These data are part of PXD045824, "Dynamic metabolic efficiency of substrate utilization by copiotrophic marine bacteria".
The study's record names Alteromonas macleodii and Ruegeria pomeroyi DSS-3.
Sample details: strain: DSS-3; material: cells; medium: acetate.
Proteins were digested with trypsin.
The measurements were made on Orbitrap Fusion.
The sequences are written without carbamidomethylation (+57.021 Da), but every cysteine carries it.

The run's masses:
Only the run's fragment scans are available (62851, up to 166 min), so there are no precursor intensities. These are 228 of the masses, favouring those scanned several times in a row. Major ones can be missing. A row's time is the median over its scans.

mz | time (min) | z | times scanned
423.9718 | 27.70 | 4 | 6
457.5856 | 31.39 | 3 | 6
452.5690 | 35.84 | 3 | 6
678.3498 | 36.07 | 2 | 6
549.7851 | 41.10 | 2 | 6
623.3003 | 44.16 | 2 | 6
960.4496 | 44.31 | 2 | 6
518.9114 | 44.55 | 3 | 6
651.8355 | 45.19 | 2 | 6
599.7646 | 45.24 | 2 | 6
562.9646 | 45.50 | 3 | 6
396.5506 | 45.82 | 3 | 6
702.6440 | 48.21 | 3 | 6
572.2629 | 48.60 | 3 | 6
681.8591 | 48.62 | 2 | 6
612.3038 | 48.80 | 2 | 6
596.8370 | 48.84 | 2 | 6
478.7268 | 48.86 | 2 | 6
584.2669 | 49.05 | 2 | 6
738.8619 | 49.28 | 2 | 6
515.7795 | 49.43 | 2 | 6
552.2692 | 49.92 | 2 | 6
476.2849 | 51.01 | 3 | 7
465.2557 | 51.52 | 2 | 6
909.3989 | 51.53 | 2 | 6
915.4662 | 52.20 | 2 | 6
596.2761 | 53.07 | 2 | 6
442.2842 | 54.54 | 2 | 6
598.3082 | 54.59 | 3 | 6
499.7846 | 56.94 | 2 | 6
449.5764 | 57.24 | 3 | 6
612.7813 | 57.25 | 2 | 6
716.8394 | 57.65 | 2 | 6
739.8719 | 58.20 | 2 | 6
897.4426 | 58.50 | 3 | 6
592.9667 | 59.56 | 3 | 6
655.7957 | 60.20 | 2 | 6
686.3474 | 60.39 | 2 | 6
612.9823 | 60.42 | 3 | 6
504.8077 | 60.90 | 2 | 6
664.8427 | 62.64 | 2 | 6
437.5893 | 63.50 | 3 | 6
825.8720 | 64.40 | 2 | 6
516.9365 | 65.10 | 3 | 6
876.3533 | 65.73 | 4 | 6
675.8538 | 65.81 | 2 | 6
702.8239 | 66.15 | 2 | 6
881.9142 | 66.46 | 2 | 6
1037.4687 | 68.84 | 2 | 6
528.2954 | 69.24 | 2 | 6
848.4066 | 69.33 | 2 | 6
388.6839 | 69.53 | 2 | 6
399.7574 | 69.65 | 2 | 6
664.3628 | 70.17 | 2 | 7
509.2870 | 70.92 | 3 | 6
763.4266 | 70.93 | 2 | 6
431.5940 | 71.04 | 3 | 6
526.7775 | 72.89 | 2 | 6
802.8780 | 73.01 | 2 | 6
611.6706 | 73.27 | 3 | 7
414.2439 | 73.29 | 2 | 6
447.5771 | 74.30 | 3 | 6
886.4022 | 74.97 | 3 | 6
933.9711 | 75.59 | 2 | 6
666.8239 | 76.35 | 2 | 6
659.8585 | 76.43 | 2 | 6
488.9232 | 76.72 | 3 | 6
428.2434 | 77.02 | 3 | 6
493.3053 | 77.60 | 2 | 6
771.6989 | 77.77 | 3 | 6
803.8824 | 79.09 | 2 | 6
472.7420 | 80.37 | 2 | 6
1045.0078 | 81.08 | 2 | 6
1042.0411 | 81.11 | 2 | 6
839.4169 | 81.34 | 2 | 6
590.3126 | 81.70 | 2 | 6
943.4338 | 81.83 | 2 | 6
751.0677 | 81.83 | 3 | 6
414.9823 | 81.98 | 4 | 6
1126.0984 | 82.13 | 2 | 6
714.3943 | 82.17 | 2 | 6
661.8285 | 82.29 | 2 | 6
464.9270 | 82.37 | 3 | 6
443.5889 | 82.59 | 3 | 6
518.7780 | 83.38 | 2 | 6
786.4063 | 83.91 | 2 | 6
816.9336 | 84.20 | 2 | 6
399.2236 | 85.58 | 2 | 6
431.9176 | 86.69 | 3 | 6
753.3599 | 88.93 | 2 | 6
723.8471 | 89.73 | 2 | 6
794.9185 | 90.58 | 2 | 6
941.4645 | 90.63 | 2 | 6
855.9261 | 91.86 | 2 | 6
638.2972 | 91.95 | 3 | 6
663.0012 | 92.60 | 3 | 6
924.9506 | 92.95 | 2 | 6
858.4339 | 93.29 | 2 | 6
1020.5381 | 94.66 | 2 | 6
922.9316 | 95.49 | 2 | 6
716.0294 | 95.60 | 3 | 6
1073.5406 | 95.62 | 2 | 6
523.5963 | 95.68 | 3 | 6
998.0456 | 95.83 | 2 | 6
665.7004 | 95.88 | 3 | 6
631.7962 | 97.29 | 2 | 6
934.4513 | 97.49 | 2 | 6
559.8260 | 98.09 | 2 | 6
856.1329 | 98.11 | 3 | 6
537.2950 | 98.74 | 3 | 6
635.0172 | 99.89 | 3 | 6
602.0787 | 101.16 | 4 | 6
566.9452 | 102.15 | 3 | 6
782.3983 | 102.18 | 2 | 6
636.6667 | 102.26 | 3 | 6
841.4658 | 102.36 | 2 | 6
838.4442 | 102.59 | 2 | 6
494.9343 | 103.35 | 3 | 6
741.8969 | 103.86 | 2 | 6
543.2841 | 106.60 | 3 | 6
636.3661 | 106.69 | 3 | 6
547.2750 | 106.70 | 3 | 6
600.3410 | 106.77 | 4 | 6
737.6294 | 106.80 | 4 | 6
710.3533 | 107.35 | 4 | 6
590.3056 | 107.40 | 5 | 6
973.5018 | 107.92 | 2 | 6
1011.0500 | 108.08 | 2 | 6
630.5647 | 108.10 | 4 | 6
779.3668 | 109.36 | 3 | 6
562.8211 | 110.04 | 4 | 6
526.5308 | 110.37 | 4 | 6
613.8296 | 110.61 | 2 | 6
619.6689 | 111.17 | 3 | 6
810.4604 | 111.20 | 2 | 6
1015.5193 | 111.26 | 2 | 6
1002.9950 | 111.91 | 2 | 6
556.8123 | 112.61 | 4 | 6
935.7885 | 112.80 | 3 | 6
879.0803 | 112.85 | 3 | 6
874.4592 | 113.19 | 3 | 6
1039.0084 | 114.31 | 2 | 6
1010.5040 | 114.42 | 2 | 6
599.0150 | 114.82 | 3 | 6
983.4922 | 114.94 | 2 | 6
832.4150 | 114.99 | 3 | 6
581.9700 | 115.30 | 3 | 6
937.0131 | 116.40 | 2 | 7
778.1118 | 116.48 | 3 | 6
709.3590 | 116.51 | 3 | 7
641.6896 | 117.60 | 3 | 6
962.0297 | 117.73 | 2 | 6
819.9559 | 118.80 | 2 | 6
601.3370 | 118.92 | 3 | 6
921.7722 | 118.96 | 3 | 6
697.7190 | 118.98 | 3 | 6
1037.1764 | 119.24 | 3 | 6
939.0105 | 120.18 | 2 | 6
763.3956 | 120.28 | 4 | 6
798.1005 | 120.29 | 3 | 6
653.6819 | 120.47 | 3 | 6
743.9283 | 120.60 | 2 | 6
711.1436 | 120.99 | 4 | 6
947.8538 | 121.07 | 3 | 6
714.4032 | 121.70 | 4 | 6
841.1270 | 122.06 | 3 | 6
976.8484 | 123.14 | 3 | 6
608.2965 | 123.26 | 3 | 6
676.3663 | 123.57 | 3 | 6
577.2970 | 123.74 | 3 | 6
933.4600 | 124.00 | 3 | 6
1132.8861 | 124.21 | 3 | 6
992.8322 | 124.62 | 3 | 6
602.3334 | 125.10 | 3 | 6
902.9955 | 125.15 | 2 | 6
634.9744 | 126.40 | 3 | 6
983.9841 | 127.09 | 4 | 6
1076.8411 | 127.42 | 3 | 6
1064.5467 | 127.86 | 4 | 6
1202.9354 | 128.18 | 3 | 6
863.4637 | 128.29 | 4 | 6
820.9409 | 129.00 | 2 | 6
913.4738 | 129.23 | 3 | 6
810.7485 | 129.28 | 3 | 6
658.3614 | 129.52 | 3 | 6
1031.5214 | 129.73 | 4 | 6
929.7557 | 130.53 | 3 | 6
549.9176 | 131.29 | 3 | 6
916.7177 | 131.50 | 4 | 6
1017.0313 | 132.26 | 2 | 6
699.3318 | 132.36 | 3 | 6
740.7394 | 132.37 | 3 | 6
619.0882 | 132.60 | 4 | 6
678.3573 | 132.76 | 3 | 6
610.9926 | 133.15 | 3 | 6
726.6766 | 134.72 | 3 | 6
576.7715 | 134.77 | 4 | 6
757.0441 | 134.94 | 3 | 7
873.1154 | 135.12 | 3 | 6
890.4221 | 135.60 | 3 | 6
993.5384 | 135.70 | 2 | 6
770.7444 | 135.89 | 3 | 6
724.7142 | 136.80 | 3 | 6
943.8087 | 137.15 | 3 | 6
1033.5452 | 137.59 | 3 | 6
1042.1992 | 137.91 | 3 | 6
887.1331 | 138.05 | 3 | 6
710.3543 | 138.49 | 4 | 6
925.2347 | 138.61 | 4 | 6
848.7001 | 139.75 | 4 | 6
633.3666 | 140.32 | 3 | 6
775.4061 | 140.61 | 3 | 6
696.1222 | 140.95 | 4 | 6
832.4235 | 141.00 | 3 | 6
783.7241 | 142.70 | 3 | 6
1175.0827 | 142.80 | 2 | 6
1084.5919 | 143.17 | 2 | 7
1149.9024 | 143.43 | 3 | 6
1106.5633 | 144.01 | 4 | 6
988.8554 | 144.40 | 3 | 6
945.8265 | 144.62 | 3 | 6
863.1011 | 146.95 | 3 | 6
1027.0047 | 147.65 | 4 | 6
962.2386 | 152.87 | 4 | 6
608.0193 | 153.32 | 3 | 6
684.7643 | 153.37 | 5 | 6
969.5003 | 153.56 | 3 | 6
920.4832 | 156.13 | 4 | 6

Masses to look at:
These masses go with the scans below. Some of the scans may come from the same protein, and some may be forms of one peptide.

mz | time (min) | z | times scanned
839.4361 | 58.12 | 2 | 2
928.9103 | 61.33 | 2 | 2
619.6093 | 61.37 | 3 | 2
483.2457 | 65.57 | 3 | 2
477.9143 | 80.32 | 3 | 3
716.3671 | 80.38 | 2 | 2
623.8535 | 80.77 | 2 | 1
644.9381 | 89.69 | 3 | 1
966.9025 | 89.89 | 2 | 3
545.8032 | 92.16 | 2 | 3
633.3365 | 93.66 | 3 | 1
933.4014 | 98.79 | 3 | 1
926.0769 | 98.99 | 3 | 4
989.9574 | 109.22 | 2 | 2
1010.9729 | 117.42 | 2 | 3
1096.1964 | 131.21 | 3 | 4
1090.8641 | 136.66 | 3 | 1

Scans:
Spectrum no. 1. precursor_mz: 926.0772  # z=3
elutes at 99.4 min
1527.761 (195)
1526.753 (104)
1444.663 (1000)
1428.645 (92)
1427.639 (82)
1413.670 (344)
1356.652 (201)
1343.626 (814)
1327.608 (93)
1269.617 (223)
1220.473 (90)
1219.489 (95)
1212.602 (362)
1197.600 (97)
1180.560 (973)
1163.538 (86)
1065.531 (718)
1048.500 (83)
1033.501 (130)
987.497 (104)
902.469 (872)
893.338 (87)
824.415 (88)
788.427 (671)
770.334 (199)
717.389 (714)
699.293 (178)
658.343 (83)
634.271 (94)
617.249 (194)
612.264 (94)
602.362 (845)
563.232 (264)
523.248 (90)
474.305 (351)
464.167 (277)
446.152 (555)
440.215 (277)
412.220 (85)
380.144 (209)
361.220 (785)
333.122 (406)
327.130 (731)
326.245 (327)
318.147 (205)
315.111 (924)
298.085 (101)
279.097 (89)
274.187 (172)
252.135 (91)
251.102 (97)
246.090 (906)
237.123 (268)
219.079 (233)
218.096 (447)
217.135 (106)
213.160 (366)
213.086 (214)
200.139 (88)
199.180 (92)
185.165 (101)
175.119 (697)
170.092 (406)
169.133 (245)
Fragment assignments: y1 175.12; y2 274.19; y3 361.22; y4 474.31; y5 602.36; y6 717.39; y7 788.43; y8 902.47; y9 1065.53; y10 1180.56; y11 1343.63; y12 1444.66; b2 246.09; b3 333.12; b4 464.17; b5 563.23; b6 634.27; y9-NH3 1048.50; y10-NH3 1163.54; y12-NH3 1427.64; b3-H2O 315.11; b4-H2O 446.15; b6-NH3 617.25; a2 218.10; int(DP) 213.09; int(MS) 219.08; int(YD-CO) 251.10; int(YD) 279.10; int(SMV) 318.15; int(PDN) 327.13; int(TYD) 380.14; int(PDNI) 440.22; y12-NH3 13C 1428.65
First choice: NMSMVASGDPDNITYDYNADQISVR (0.99)
Source protein: DUF2125 domain-containing protein (SPO3441, Q5LMX1)

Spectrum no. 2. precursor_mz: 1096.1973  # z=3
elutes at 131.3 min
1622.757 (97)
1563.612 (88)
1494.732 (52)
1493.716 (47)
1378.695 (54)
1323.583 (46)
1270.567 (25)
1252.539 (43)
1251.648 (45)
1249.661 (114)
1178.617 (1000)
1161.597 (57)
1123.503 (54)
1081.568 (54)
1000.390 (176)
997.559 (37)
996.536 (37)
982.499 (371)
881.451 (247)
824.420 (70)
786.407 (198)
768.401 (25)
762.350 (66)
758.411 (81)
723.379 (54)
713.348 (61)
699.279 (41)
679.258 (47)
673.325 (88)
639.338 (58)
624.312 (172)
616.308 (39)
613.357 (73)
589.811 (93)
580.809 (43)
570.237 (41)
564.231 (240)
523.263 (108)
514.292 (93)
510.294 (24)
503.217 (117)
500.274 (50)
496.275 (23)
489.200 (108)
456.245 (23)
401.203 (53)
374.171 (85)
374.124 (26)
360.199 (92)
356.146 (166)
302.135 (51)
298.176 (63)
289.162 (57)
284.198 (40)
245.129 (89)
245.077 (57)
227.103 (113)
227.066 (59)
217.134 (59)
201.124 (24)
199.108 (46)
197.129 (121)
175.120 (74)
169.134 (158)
Fragment assignments: y1 175.12; y2 289.16; y3 360.20; y4 523.26; y5 624.31; y6 723.38; y7 824.42; y8 881.45; y9 982.50; y10 1081.57; y11 1178.62; y11²⁺ 589.81; y12 1249.66; y13 1378.70; y14 1493.72; y15 1622.76; b3 284.20; b5 510.29; b6 639.34; b7 786.41; b9 996.54; y11-NH3 1161.60; y11-H2O²⁺ 580.81; b7-H2O 768.40; a7 758.41; int(PV-CO) 169.13; int(PV) 197.13; int(PE-CO) 199.11; int(LS) 201.12; int(FP-CO) 217.13; int(ED-H2O) 227.07; int(PE) 227.10; int(ED) 245.08; int(FP) 245.13; int(PLS) 298.18; int(PEE) 356.15; int(EFP) 374.17; int(PVTGT) 456.25; int(PEEF) 503.22; int(PEEFPL) 713.35; y14 13C 1494.73
First choice: IGLPEEFPLSFTM[Oxidation]SVEDEAPVTGTVTYANR (0.99)
Source protein: DUF2125 domain-containing protein (SPO3441, Q5LMX1)

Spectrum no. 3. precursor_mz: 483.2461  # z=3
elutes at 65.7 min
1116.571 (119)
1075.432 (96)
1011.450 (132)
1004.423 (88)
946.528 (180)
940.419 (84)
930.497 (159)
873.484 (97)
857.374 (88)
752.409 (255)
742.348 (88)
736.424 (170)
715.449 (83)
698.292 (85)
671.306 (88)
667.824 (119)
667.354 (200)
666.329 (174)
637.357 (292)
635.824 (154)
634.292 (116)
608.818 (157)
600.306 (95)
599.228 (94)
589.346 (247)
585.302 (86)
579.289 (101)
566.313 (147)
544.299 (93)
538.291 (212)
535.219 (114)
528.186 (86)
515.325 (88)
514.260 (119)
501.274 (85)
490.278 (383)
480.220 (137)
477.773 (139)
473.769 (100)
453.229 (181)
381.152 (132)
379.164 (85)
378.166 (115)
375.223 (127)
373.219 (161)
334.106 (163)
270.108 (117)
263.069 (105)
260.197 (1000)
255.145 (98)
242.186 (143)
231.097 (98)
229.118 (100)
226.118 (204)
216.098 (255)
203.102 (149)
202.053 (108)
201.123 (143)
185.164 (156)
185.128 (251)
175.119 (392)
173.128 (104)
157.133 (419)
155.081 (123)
Fragment assignments: y2 260.20; y3 375.22; y4 538.29; y5 637.36; y6 736.42; y7 873.48; y8 930.50; y9²⁺ 501.27; y10 1116.57; y12²⁺ 667.82; b2 185.13; y2-H2O 242.19; y12-CH4SO²⁺ 635.82; a2 157.13; int(AM[Oxidation]D) 334.11; int(VYD) 378.17; int(DAGH) 381.15
First choice: IAM[Oxidation]DAGHVVYDLK (0.99)
Source protein: DUF2125 domain-containing protein (SPO3441, Q5LMX1)

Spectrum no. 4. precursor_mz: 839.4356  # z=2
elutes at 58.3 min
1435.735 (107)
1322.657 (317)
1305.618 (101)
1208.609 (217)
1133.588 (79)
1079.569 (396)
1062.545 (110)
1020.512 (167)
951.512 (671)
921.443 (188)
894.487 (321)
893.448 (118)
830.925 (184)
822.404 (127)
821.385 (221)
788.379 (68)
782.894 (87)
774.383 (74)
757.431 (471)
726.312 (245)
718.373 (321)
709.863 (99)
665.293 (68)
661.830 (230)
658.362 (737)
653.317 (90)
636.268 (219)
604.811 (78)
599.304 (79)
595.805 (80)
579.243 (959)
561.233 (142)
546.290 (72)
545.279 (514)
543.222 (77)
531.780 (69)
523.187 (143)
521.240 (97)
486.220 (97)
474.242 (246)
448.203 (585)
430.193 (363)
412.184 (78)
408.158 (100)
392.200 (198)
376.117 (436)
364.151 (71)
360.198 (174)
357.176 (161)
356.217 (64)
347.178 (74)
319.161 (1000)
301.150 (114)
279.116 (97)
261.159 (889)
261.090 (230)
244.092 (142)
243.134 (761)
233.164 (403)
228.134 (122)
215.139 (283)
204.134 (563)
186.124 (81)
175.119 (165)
Fragment assignments: y1 175.12; y3 360.20; y4 474.24; y5 545.28; y6 658.36; y7 757.43; y8 894.49; y9 951.51; y10 1079.57; y11 1208.61; y11²⁺ 604.81; y12 1322.66; y12²⁺ 661.83; y13 1435.74; y13²⁺ 718.37; y14²⁺ 782.89; b2 243.13; b3 356.22; b5 599.30; b8 921.44; b9 1020.51; b10 1133.59; y10-NH3 1062.55; y10-NH3²⁺ 531.78; y11-H2O²⁺ 595.81; y12-NH3 1305.62; y12-NH3²⁺ 653.32; y13-NH3²⁺ 709.86; y14-NH3²⁺ 774.38; a2 215.14; a8 893.45; precursor-NH3²⁺ 830.93; int(IN) 228.13; int(NE) 244.09; int(EIN) 357.18; int(EINE) 486.22
First choice: IEINEQGHVLANGQR (0.99)
Source protein: DUF2125 domain-containing protein (SPO3441, Q5LMX1)

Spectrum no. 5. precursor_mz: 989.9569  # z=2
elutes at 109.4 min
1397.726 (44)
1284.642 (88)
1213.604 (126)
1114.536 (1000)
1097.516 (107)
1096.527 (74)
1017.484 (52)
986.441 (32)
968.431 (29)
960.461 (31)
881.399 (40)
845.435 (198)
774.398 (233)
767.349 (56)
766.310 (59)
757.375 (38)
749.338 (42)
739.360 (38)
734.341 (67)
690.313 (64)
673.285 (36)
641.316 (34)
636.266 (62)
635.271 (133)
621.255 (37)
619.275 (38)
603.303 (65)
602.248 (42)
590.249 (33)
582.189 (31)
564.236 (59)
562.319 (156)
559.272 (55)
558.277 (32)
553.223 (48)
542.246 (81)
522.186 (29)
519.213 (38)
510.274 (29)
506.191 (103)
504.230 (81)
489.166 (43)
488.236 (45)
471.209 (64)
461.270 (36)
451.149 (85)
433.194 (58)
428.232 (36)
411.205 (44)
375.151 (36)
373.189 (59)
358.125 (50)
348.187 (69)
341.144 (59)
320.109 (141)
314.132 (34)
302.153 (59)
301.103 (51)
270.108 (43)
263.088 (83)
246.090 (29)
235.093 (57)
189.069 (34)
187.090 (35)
Fragment assignments: y3 348.19; y4 461.27; y5 562.32; y7 774.40; y8 845.44; y9 960.46; y10 1017.48; y11 1114.54; y12 1213.60; y13 1284.64; y14 1397.73; b2 263.09; b4 451.15; b5 582.19; b7 766.31; y7-NH3 757.38; y11-H2O 1096.53; y11-NH3 1097.52; a2 235.09; int(MG) 189.07; int(PGD) 270.11; int(GML) 302.15; int(PDT) 314.13; int(MMG) 320.11; int(PGDA) 341.14; int(GMLA) 373.19; int(MGML) 433.19; int(PGDAPD) 553.22
First choice: MMMGMLAVPGDAPDTLNSK (0.98)
Source protein: DUF2125 domain-containing protein (SPO3441, Q5LMX1)

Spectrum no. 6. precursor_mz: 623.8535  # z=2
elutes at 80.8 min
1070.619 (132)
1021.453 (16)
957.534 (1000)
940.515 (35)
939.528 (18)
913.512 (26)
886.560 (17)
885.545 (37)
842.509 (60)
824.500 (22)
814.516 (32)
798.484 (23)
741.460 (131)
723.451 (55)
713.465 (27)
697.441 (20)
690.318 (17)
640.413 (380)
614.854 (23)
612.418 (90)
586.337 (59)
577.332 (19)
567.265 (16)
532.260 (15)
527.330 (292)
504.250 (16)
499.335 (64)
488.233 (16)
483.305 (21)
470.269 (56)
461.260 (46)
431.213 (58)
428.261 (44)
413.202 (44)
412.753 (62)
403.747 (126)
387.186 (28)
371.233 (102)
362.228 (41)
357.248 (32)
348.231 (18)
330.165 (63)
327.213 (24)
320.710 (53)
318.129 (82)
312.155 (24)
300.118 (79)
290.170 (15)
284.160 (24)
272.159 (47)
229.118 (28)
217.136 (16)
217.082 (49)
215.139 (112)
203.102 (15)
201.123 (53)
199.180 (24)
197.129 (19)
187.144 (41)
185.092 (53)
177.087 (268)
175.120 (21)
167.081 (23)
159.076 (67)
Fragment assignments: y2 177.09; y3 290.17; b3 327.21; b4 428.26; b5 527.33; b6 640.41; b6²⁺ 320.71; b7 741.46; b7²⁺ 371.23; b8 842.51; b9 957.53; b10 1070.62; b11²⁺ 586.34; y2-H2O 159.08; y3-H2O 272.16; y4-H2O 387.19; y5-H2O 488.23; b7-H2O 723.45; b7-H2O²⁺ 362.23; b8-H2O 824.50; b8-H2O²⁺ 412.75; b9-H2O 939.53; b9-NH3 940.52; b9-H2O²⁺ 470.27; b11-H2O²⁺ 577.33; a5 499.34; a6 612.42; a7 713.47; a8 814.52; int(TT-H2O) 185.09; int(LT-CO) 187.14; int(LT-H2O) 197.13; int(VT) 201.12; int(TT) 203.10; int(LT) 215.14; int(TD) 217.08; int(DL) 229.12; int(TTD-H2O) 300.12; int(TDL-H2O) 312.16; int(TTD) 318.13; int(TDL) 330.17; int(LTTD) 431.21
First choice: RAVTVLTTDLTG (0.99)
Source protein: Peptidoglycan-associated lipoprotein (pal, Q5LNU5)

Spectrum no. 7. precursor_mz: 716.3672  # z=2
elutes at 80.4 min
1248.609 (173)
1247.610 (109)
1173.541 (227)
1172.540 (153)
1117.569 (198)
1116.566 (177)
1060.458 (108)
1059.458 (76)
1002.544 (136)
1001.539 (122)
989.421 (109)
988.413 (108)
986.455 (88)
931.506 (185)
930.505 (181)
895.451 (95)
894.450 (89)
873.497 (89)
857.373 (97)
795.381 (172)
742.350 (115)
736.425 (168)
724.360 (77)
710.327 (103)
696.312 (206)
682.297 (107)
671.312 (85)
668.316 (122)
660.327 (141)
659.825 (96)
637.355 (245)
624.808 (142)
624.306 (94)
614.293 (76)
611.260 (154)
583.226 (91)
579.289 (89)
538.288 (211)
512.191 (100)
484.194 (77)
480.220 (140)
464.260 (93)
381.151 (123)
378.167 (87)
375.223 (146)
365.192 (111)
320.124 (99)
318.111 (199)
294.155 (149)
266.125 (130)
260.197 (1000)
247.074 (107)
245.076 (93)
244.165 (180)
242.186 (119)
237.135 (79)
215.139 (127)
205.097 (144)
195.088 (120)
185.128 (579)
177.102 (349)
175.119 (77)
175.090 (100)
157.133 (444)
Relative to scan 3, this peptide measures about 16.00 Da lighter. Shared peaks include that scan's b2, y2, y3, y4, y5, y6, y8 and y10. Shifted by that mass, divided by the ion's charge: that scan's y12²⁺ to 659.83.
Fragment assignments: y2 260.20; y3 375.22; y4 538.29; y5 637.36; y6 736.43; y8 930.51; y9 1001.54; y10 1116.57; y11 1247.61; y11²⁺ 624.31; y12²⁺ 659.83; b2 185.13; b7 696.31; b8 795.38; b9 894.45; b11 1172.54; y2-H2O 242.19; a2 157.13; a7 668.32; int(GH) 195.09; int(HV) 237.14; int(MD) 247.07; int(AGH) 266.13; int(GHV) 294.16; int(AMD) 318.11; int(AGHV) 365.19; int(VYD) 378.17; int(DAGH) 381.15; y11²⁺ 13C 624.81; y12²⁺ 13C 660.33; b9 13C 895.45; y8 13C 931.51; y9 13C 1002.54; y10 13C 1117.57
First choice: IAMDAGHVVYDLK (0.99)
Source protein: DUF2125 domain-containing protein (SPO3441, Q5LMX1)

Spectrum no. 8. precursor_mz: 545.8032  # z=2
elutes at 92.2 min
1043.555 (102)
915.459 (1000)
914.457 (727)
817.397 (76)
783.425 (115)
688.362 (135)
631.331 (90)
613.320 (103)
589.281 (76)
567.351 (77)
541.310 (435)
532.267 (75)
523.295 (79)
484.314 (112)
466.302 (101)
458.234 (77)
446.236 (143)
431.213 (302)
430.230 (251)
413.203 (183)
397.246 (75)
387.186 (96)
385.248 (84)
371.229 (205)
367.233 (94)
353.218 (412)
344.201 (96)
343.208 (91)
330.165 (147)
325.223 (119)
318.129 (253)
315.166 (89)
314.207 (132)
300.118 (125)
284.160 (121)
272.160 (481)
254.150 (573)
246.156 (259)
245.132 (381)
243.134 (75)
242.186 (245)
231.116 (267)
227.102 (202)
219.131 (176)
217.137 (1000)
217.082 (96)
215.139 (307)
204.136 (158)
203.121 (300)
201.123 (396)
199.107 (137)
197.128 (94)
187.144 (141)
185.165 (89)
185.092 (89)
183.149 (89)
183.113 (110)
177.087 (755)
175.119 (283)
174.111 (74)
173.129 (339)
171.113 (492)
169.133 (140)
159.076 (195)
Against scan 6, this peptide measures about 156.10 Da lighter. The peaks in common include scan 6's y2. Moved by the same mass: scan 6's b3 to 171.11 (b2 here), b4 to 272.16 (b3 here), b5 to 371.23 (b4 here), b6 to 484.31 (b5 here).
Fragment assignments: y2 177.09; b2 171.11; b3 272.16; b4 371.23; b5 484.31; y2-H2O 159.08; y4-H2O 387.19; y6-H2O 589.28; b3-H2O 254.15; b4-H2O 353.22; b5-H2O 466.30; b6-H2O 567.35; b8-H2O 783.43; int(TTD-H2O) 300.12; int(TVL) 314.21; int(TTD) 318.13; int(TDL) 330.17; int(LTTD) 431.21
First choice: AVTVLTTDLTG (0.99)
Source protein: Peptidoglycan-associated lipoprotein (pal, Q5LNU5)

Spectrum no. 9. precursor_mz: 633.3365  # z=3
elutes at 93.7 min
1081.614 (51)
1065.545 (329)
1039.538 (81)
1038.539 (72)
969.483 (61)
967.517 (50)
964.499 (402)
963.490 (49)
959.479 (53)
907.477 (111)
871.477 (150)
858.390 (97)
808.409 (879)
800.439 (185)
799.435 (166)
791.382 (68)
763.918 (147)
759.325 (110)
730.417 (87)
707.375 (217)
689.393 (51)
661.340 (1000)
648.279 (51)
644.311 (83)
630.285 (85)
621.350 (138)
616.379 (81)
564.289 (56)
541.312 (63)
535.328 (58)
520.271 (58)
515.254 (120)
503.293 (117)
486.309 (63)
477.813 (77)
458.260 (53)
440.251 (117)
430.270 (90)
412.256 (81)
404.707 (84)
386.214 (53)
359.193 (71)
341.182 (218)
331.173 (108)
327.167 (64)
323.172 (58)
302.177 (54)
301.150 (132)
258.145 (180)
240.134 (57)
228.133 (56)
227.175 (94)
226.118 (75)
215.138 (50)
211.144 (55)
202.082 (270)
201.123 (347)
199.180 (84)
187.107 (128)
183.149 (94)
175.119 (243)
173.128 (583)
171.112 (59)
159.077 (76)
Fragment assignments: y1 175.12; y9²⁺ 477.81; y10²⁺ 535.33; y12²⁺ 621.35; y14²⁺ 707.38; y15²⁺ 763.92; y16²⁺ 799.44; b2 202.08; b3 301.15
First choice: SNVALGDGDDAALALAIRR (0.90)
Source protein: Uncharacterized protein (SPO3300, Q5LNB2)
Apparently also in the isolation window: SLTGVFPQNFR [z=2] - b2 201.12; b4 359.19; b5 458.26; y4 564.29; y5 661.34; y6 808.41; y7 907.48; y8 964.50; y9 1065.55

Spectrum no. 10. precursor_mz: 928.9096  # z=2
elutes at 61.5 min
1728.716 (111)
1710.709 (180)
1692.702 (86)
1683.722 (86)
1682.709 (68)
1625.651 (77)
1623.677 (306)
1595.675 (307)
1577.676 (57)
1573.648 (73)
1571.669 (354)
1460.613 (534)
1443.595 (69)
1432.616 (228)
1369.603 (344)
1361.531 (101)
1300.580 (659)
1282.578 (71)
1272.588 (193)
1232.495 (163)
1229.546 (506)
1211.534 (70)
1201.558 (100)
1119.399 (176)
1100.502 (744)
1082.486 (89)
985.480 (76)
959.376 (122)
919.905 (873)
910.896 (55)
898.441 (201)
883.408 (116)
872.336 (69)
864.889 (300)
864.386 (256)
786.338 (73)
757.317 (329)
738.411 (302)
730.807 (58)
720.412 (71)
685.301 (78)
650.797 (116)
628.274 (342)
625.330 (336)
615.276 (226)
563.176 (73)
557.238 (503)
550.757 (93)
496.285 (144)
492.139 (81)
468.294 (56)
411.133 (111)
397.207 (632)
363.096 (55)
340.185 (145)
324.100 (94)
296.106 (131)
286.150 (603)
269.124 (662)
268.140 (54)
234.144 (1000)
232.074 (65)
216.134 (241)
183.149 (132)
Fragment assignments: y2 234.14; y3 397.21; y4 557.24; y5 628.27; y6 757.32; y7 872.34; y8 959.38; y9 1119.40; y10 1232.50; y11 1361.53; y13 1571.67; y13²⁺ 786.34; y14²⁺ 864.39; b2 286.15; b4 496.29; b5 625.33; b6 738.41; b7 898.44; b8 985.48; b9 1100.50; b9²⁺ 550.76; b10 1229.55; b10²⁺ 615.28; b11 1300.58; b11²⁺ 650.80; b12 1460.61; b12²⁺ 730.81; b13 1623.68; b14 1710.71; y2-H2O 216.13; b2-H2O 268.14; b2-NH3 269.12; b9-H2O 1082.49; b10-H2O 1211.53; b11-H2O 1282.58; b12-NH3 1443.60; b14-H2O 1692.70; a4 468.29; a11 1272.59; a12 1432.62; a13 1595.68; a14 1682.71; precursor-H2O²⁺ 919.91; int(AC) 232.07; int(CY-CO) 296.11; int(CY) 324.10; int(PIE) 340.19; int(CSD) 363.10; int(CYS) 411.13; int(CSDE) 492.14; y14²⁺ 13C 864.89; a14 13C 1683.72
First choice: ERPIEICSDEACYSK (0.99)
Source protein: Peptidoglycan-associated lipoprotein (pal, Q5LNU5)

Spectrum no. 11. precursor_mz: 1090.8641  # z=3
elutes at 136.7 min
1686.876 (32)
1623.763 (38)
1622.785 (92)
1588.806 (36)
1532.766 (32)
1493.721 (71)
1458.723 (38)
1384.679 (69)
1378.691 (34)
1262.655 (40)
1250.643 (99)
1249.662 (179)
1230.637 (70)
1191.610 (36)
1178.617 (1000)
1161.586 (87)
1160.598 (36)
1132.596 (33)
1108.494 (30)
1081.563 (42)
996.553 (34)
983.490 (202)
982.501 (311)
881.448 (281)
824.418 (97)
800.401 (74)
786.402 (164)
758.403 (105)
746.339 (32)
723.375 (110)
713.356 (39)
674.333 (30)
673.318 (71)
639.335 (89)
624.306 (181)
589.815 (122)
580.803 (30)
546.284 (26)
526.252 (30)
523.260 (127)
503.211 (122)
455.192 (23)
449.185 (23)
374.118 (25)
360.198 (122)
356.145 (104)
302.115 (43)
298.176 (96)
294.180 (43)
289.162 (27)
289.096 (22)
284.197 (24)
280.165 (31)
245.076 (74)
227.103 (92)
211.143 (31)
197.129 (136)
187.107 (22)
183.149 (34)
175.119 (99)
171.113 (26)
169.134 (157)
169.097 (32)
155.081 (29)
Compared with scan 2, the neutral mass is about 16.00 Da lighter. Shared peaks include scan 2's y9, y10, y11, y11²⁺, y12, y13, y14 and y15.
Fragment assignments: y1 175.12; y2 289.16; y3 360.20; y4 523.26; y5 624.31; y6 723.38; y7 824.42; y8 881.45; y9 982.50; y10 1081.56; y11 1178.62; y11²⁺ 589.82; y12 1249.66; y13 1378.69; y14 1493.72; y15 1622.79; b2 171.11; b3 284.20; b6 639.34; b7 786.40; b9 996.55; b11 1230.64; y11-H2O 1160.60; y11-NH3 1161.59; y11-H2O²⁺ 580.80; a7 758.40; int(AP) 169.10; int(PV-CO) 169.13; int(LP-CO) 183.15; int(SV) 187.11; int(PV) 197.13; int(LP) 211.14; int(PE) 227.10; int(ED) 245.08; int(PLS-H2O) 280.17; int(PLS) 298.18; int(PEE) 356.15; int(EDE) 374.12; int(PEEF) 503.21; int(PEEFPL) 713.36
First choice: IGLPEEFPLSFTMSVEDEAPVTGTVTYANR (0.99)
Source protein: DUF2125 domain-containing protein (SPO3441, Q5LMX1)

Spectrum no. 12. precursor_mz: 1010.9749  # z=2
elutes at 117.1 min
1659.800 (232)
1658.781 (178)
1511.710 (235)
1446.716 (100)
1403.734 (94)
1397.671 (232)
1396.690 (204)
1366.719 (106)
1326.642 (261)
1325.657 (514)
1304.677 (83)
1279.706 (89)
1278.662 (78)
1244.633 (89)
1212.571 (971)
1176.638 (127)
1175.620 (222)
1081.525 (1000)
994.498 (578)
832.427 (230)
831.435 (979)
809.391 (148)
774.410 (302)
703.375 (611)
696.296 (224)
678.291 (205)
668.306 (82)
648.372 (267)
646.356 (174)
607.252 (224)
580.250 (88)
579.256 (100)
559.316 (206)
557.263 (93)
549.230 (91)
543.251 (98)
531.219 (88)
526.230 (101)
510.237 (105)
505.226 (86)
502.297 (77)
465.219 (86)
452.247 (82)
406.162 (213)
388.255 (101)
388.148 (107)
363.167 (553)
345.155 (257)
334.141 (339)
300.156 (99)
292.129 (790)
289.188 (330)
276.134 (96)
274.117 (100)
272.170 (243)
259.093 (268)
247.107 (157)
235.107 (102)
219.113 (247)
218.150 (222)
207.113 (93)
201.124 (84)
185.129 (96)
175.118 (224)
Fragment assignments: y2 218.15; y3 289.19; y4 388.26; y5 502.30; y6 559.32; y7 646.36; y8 703.38; y9 774.41; y10 831.44; y11 994.50; y12 1081.53; y13 1212.57; y14 1325.66; y15 1396.69; y16 1511.71; y17 1658.78; b3 292.13; b4 363.17; b5 510.24; b7 696.30; b8 809.39; y2-NH3 201.12; b3-H2O 274.12; b4-H2O 345.16; b6-H2O 607.25; b7-H2O 678.29; a7 668.31; int(AL) 185.13; int(FA) 219.11; int(GFA) 276.13; int(DAL) 300.16; int(AFD) 334.14
First choice: SGFAFDALMSYGAGSGNVAAK (0.99)
Source protein: DUF2125 domain-containing protein (SPO3441, Q5LMX1)

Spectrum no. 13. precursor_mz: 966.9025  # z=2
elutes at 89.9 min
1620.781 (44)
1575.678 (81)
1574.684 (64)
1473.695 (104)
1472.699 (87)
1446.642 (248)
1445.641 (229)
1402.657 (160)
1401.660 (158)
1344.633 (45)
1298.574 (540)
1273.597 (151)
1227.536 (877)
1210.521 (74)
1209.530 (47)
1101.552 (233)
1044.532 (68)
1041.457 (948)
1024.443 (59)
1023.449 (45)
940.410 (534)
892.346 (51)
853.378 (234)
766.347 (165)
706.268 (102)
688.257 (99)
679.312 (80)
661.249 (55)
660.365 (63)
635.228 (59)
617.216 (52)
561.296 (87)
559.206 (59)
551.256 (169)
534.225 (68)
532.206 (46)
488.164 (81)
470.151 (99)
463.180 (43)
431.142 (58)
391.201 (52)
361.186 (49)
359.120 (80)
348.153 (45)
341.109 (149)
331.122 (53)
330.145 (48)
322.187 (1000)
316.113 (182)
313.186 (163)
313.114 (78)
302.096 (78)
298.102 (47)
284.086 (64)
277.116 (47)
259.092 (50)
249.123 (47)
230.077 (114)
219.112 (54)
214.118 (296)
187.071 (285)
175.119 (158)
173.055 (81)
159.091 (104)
Fragment assignments: y1 175.12; y2 322.19; y5 551.26; y6 679.31; y7 766.35; y8 853.38; y9 940.41; y10 1041.46; y11 1227.54; y12 1298.57; y13 1445.64; y14 1574.68; b2 173.06; b3 230.08; b4 359.12; b5 488.16; b6 635.23; b7 706.27; b8 892.35; y5-NH3 534.23; y10-H2O 1023.45; y11-H2O 1209.53; y11-NH3 1210.52; b4-H2O 341.11; b5-H2O 470.15; b6-H2O 617.22; b7-H2O 688.26; a4 331.12; int(GE) 187.07; int(FA) 219.11; int(EF-CO) 249.12; int(EE) 259.09; int(EF) 277.12; int(DGE-H2O) 284.09; int(GEE-H2O) 298.10; int(DGE) 302.10; int(GEE) 316.11; int(EFA-H2O) 330.15; int(EFA) 348.15; int(DGEE) 431.14; int(GEEF) 463.18; Imm-W 159.09; y13 13C 1446.64; y14 13C 1575.68
First choice: GDGEEFAWTSSSQGGDFR (0.99)
Source protein: DUF2125 domain-containing protein (SPO3441, Q5LMX1)

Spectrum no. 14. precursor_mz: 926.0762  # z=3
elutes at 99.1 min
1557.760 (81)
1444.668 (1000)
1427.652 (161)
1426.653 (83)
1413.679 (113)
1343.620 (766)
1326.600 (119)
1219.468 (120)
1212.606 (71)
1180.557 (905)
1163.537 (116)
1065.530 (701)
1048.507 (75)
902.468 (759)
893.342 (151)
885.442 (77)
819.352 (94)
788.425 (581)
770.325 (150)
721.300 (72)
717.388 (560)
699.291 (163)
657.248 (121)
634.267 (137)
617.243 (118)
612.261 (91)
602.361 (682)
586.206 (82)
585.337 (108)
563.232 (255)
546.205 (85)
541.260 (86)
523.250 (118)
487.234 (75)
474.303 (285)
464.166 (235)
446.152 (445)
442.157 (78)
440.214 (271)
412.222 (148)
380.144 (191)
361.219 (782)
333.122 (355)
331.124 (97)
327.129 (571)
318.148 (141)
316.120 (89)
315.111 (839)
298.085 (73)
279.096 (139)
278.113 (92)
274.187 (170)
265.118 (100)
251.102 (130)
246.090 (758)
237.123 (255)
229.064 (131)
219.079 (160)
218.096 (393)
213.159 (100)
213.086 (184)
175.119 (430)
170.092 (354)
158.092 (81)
The same precursor as scan 1 and at about the same time. Shared peaks include that scan's y5, y6, y7, y8, y9, y10, y11 and y12.
Fragment assignments: y1 175.12; y2 274.19; y3 361.22; y4 474.30; y5 602.36; y6 717.39; y7 788.43; y8 902.47; y9 1065.53; y10 1180.56; y11 1343.62; y12 1444.67; y13 1557.76; b2 246.09; b3 333.12; b4 464.17; b5 563.23; b6 634.27; b7 721.30; b9 893.34; b12 1219.47; y1-NH3 158.09; y5-NH3 585.34; y8-NH3 885.44; y9-NH3 1048.51; y10-NH3 1163.54; y11-NH3 1326.60; y12-H2O 1426.65; y12-NH3 1427.65; b2-NH3 229.06; b3-H2O 315.11; b4-H2O 446.15; b5-NH3 546.21; b6-NH3 617.24; a2 218.10; int(DP) 213.09; int(MS) 219.08; int(TY-CO) 237.12; int(YD-CO) 251.10; int(TY) 265.12; int(YN) 278.11; int(YD) 279.10; int(SMV) 318.15; int(PDN) 327.13; int(ASGD) 331.12; int(TYD) 380.14; int(PDNI) 440.21; int(YDY) 442.16; int(PDNIT) 541.26
First choice: NMSMVASGDPDNITYDYNADQISVR (0.99)
Source protein: DUF2125 domain-containing protein (SPO3441, Q5LMX1)

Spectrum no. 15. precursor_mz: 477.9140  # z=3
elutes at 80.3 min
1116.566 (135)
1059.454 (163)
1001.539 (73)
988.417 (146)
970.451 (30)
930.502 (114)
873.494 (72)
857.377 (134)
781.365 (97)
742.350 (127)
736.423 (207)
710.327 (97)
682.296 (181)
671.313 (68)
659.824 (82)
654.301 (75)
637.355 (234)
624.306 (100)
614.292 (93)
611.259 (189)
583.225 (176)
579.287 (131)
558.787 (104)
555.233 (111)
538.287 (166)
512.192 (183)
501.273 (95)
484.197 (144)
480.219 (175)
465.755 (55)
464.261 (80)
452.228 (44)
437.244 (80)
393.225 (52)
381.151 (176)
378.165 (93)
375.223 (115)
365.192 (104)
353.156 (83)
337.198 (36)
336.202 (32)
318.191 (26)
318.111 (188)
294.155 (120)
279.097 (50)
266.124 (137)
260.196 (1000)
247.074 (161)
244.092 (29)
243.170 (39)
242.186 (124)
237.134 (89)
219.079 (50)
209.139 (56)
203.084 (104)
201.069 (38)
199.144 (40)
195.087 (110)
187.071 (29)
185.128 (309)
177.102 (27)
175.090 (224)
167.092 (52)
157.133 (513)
The same neutral mass as scan 7, at another charge and at about the same time. Shared peaks include scan 7's y4, y5, y6, y8, y9, y10, y11²⁺ and y12²⁺.
Fragment assignments: y2 260.20; y3 375.22; y4 538.29; y5 637.36; y6 736.42; y7²⁺ 437.24; y8 930.50; y8²⁺ 465.76; y9 1001.54; y9²⁺ 501.27; y10 1116.57; y10²⁺ 558.79; y11²⁺ 624.31; y12²⁺ 659.82; b2 185.13; y2-H2O 242.19; y2-NH3 243.17; a2 157.13; int(GH-CO) 167.09; int(AM-CO) 175.09; int(DA) 187.07; int(GH) 195.09; int(VV) 199.14; int(AM) 203.08; int(HV-CO) 209.14; int(MD-CO) 219.08; int(HV) 237.13; int(DAG) 244.09; int(MD) 247.07; int(AGH) 266.12; int(YD) 279.10; int(GHV) 294.16; int(AMD) 318.11; int(HVV) 336.20; int(AGHV) 365.19; int(VYD) 378.17; int(DAGH) 381.15; int(GHVV) 393.23
First choice: IAMDAGHVVYDLK (0.99)
Source protein: DUF2125 domain-containing protein (SPO3441, Q5LMX1)

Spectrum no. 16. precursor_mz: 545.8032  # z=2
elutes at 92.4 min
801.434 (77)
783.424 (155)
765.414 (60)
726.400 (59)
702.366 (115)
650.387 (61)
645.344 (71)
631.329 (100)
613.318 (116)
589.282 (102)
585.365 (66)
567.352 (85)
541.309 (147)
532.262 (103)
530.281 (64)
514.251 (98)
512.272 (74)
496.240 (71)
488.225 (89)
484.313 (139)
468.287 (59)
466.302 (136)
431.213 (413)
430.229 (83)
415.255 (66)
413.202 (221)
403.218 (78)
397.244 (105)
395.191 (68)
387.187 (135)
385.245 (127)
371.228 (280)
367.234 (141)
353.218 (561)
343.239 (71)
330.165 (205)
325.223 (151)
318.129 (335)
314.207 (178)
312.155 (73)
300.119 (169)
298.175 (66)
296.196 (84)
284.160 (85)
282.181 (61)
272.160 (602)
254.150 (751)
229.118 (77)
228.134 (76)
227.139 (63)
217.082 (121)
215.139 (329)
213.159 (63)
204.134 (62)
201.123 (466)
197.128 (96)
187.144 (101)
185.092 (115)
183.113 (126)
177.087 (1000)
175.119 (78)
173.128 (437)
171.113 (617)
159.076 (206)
The same precursor as scan 8 and at about the same time. The peaks in common include scan 8's b2, b3, b4, b5 and y2.
Fragment assignments: y2 177.09; b2 171.11; b3 272.16; b4 371.23; b5 484.31; b6 585.37; b8 801.43; y2-H2O 159.08; y4-H2O 387.19; y6-H2O 589.28; y7-H2O 702.37; b3-H2O 254.15; b4-H2O 353.22; b5-H2O 466.30; b6-H2O 567.35; b8-H2O 783.42; int(VT-CO) 173.13; int(VT-H2O) 183.11; int(LT-CO) 187.14; int(LT-H2O) 197.13; int(VT) 201.12; int(VL) 213.16; int(LT) 215.14; int(TD) 217.08; int(DL) 229.12; int(TVL-H2O) 296.20; int(TTD-H2O) 300.12; int(TDL-H2O) 312.16; int(TVL) 314.21; int(TTD) 318.13; int(TDL) 330.17; int(TVLT) 415.26; int(LTTD) 431.21
First choice: AVTVLTTDLTG (0.99)
Source protein: Peptidoglycan-associated lipoprotein (pal, Q5LNU5)

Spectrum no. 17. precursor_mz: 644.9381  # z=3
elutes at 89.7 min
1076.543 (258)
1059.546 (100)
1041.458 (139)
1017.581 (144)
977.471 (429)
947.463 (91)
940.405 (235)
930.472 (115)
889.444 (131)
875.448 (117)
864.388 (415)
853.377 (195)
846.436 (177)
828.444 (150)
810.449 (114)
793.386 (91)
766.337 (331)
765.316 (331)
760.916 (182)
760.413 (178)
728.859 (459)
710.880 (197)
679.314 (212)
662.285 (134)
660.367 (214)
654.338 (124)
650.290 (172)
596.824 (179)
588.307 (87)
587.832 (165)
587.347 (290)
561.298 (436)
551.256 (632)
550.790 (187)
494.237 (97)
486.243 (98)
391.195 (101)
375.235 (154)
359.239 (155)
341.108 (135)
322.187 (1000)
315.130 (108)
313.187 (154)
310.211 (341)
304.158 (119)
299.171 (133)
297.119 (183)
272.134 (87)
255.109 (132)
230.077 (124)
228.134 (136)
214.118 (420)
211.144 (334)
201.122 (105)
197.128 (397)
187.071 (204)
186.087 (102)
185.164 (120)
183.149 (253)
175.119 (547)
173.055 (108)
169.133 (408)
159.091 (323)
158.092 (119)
The same neutral mass as scan 13, in a different charge state and at about the same time. Shared peaks include scan 13's b3, y1, y2, y5, y6, y8, y9 and y10.
Fragment assignments: y1 175.12; y2 322.19; y4 494.24; y5 551.26; y6 679.31; y8 853.38; y9 940.41; y10 1041.46; b2 173.06; b3 230.08; y1-NH3 158.09; y6-NH3 662.29; b4-H2O 341.11; Imm-W 159.09
First choice: GDGEEFAWTSSSQGGDFR (0.99)
Source protein: DUF2125 domain-containing protein (SPO3441, Q5LMX1)
Apparently also in the isolation window: LPVLVDCDSLR [z=2] - b2 211.14; b3 310.21; y3 375.24; y5 650.29; y6 765.32; y7 864.39; y8 977.47; y9 1076.54

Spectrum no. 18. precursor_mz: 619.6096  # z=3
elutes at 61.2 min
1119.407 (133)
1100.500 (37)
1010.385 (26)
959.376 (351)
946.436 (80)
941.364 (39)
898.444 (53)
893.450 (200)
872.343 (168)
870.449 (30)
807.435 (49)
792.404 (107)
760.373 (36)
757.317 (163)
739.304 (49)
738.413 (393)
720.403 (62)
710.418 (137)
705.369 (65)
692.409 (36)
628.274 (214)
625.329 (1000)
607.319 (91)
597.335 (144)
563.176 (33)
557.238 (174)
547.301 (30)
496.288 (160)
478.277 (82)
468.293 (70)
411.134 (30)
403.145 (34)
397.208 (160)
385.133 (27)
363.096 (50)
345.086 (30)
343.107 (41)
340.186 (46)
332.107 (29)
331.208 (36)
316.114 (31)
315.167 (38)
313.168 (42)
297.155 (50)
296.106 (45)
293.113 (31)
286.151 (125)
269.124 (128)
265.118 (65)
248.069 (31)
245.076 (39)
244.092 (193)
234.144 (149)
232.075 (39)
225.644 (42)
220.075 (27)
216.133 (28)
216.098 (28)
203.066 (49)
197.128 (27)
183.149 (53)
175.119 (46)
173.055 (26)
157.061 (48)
Same neutral mass as scan 10, at another charge and at about the same time. Shared peaks include that scan's y2, y3, y4, y5, y6, y7, y8 and y9.
Fragment assignments: y2 234.14; y3 397.21; y4 557.24; y5 628.27; y6 757.32; y7 872.34; y8 959.38; y9 1119.41; b2 286.15; b4 496.29; b5 625.33; b5²⁺ 313.17; b6 738.41; b7 898.44; b9 1100.50; y2-H2O 216.13; y6-H2O 739.30; y8-H2O 941.36; b2-NH3 269.12; b4-H2O 478.28; b5-H2O 607.32; b6-H2O 720.40; a4 468.29; a5 597.34; a6 710.42; a7 870.45; int(SD) 203.07; int(CS-CO) 220.08; int(AC) 232.08; int(DE) 245.08; int(CS) 248.07; int(DEA) 316.11; int(SDE) 332.11; int(PIE) 340.19; int(CSD-H2O) 345.09; int(CSD) 363.10; int(SDEA) 403.15; int(CYS) 411.13
First choice: ERPIEICSDEACYSK (0.99)
Source protein: Peptidoglycan-associated lipoprotein (pal, Q5LNU5)

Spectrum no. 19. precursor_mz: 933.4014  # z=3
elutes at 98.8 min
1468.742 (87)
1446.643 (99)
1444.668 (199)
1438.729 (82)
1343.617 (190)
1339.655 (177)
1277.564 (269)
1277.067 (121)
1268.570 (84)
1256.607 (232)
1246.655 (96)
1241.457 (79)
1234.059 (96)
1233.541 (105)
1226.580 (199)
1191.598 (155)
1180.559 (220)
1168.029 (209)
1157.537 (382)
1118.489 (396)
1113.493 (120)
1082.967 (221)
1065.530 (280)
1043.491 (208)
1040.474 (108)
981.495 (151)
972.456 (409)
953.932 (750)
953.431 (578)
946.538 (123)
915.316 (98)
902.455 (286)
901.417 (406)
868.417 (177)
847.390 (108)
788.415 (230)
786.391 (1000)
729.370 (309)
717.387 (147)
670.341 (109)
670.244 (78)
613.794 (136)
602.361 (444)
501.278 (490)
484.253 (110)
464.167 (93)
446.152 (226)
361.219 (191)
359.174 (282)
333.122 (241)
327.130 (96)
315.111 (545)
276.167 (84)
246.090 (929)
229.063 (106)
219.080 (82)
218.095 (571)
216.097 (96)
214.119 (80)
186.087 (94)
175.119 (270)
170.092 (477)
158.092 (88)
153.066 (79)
Fragment assignments: none
First choice: unassigned

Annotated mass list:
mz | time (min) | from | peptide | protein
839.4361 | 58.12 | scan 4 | IEINEQGHVLANGQR | DUF2125 domain-containing protein (Q5LMX1)
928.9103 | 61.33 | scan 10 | ERPIEICSDEACYSK | pal
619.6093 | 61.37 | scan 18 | ERPIEICSDEACYSK | pal
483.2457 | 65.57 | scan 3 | IAM[Oxidation]DAGHVVYDLK | DUF2125 domain-containing protein (Q5LMX1)
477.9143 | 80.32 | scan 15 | IAMDAGHVVYDLK | DUF2125 domain-containing protein (Q5LMX1)
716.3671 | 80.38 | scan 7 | IAMDAGHVVYDLK | DUF2125 domain-containing protein (Q5LMX1)
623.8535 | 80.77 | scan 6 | RAVTVLTTDLTG | pal
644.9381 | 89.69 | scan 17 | GDGEEFAWTSSSQGGDFR | DUF2125 domain-containing protein (Q5LMX1)
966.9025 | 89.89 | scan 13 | GDGEEFAWTSSSQGGDFR | DUF2125 domain-containing protein (Q5LMX1)
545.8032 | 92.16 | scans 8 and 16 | AVTVLTTDLTG | pal
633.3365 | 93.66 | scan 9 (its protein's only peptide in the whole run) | SNVALGDGDDAALALAIRR | Uncharacterized protein (Q5LNB2) (rests on one peptide)
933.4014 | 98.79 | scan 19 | no label | -
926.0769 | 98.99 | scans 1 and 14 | NMSMVASGDPDNITYDYNADQISVR | DUF2125 domain-containing protein (Q5LMX1)
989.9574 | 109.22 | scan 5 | MMMGMLAVPGDAPDTLNSK | DUF2125 domain-containing protein (Q5LMX1)
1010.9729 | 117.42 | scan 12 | SGFAFDALMSYGAGSGNVAAK | DUF2125 domain-containing protein (Q5LMX1)
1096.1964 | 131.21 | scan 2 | IGLPEEFPLSFTM[Oxidation]SVEDEAPVTGTVTYANR | DUF2125 domain-containing protein (Q5LMX1)
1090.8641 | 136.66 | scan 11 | IGLPEEFPLSFTMSVEDEAPVTGTVTYANR | DUF2125 domain-containing protein (Q5LMX1)

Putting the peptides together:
- Scans 1, 2, 3, 4, 5, 7, 11, 12, 13, 14, 15 and 17: 7 peptides of DUF2125 domain-containing protein (SPO3441, Q5LMX1). These scans cover residues 94-148, 243-294 and 473-506 of its 508 residues.
- Scans 6, 8, 10, 16 and 18: 3 peptides of Peptidoglycan-associated lipoprotein (pal, Q5LNU5). These scans cover residues 153-167 and 170-181 of its 181 residues.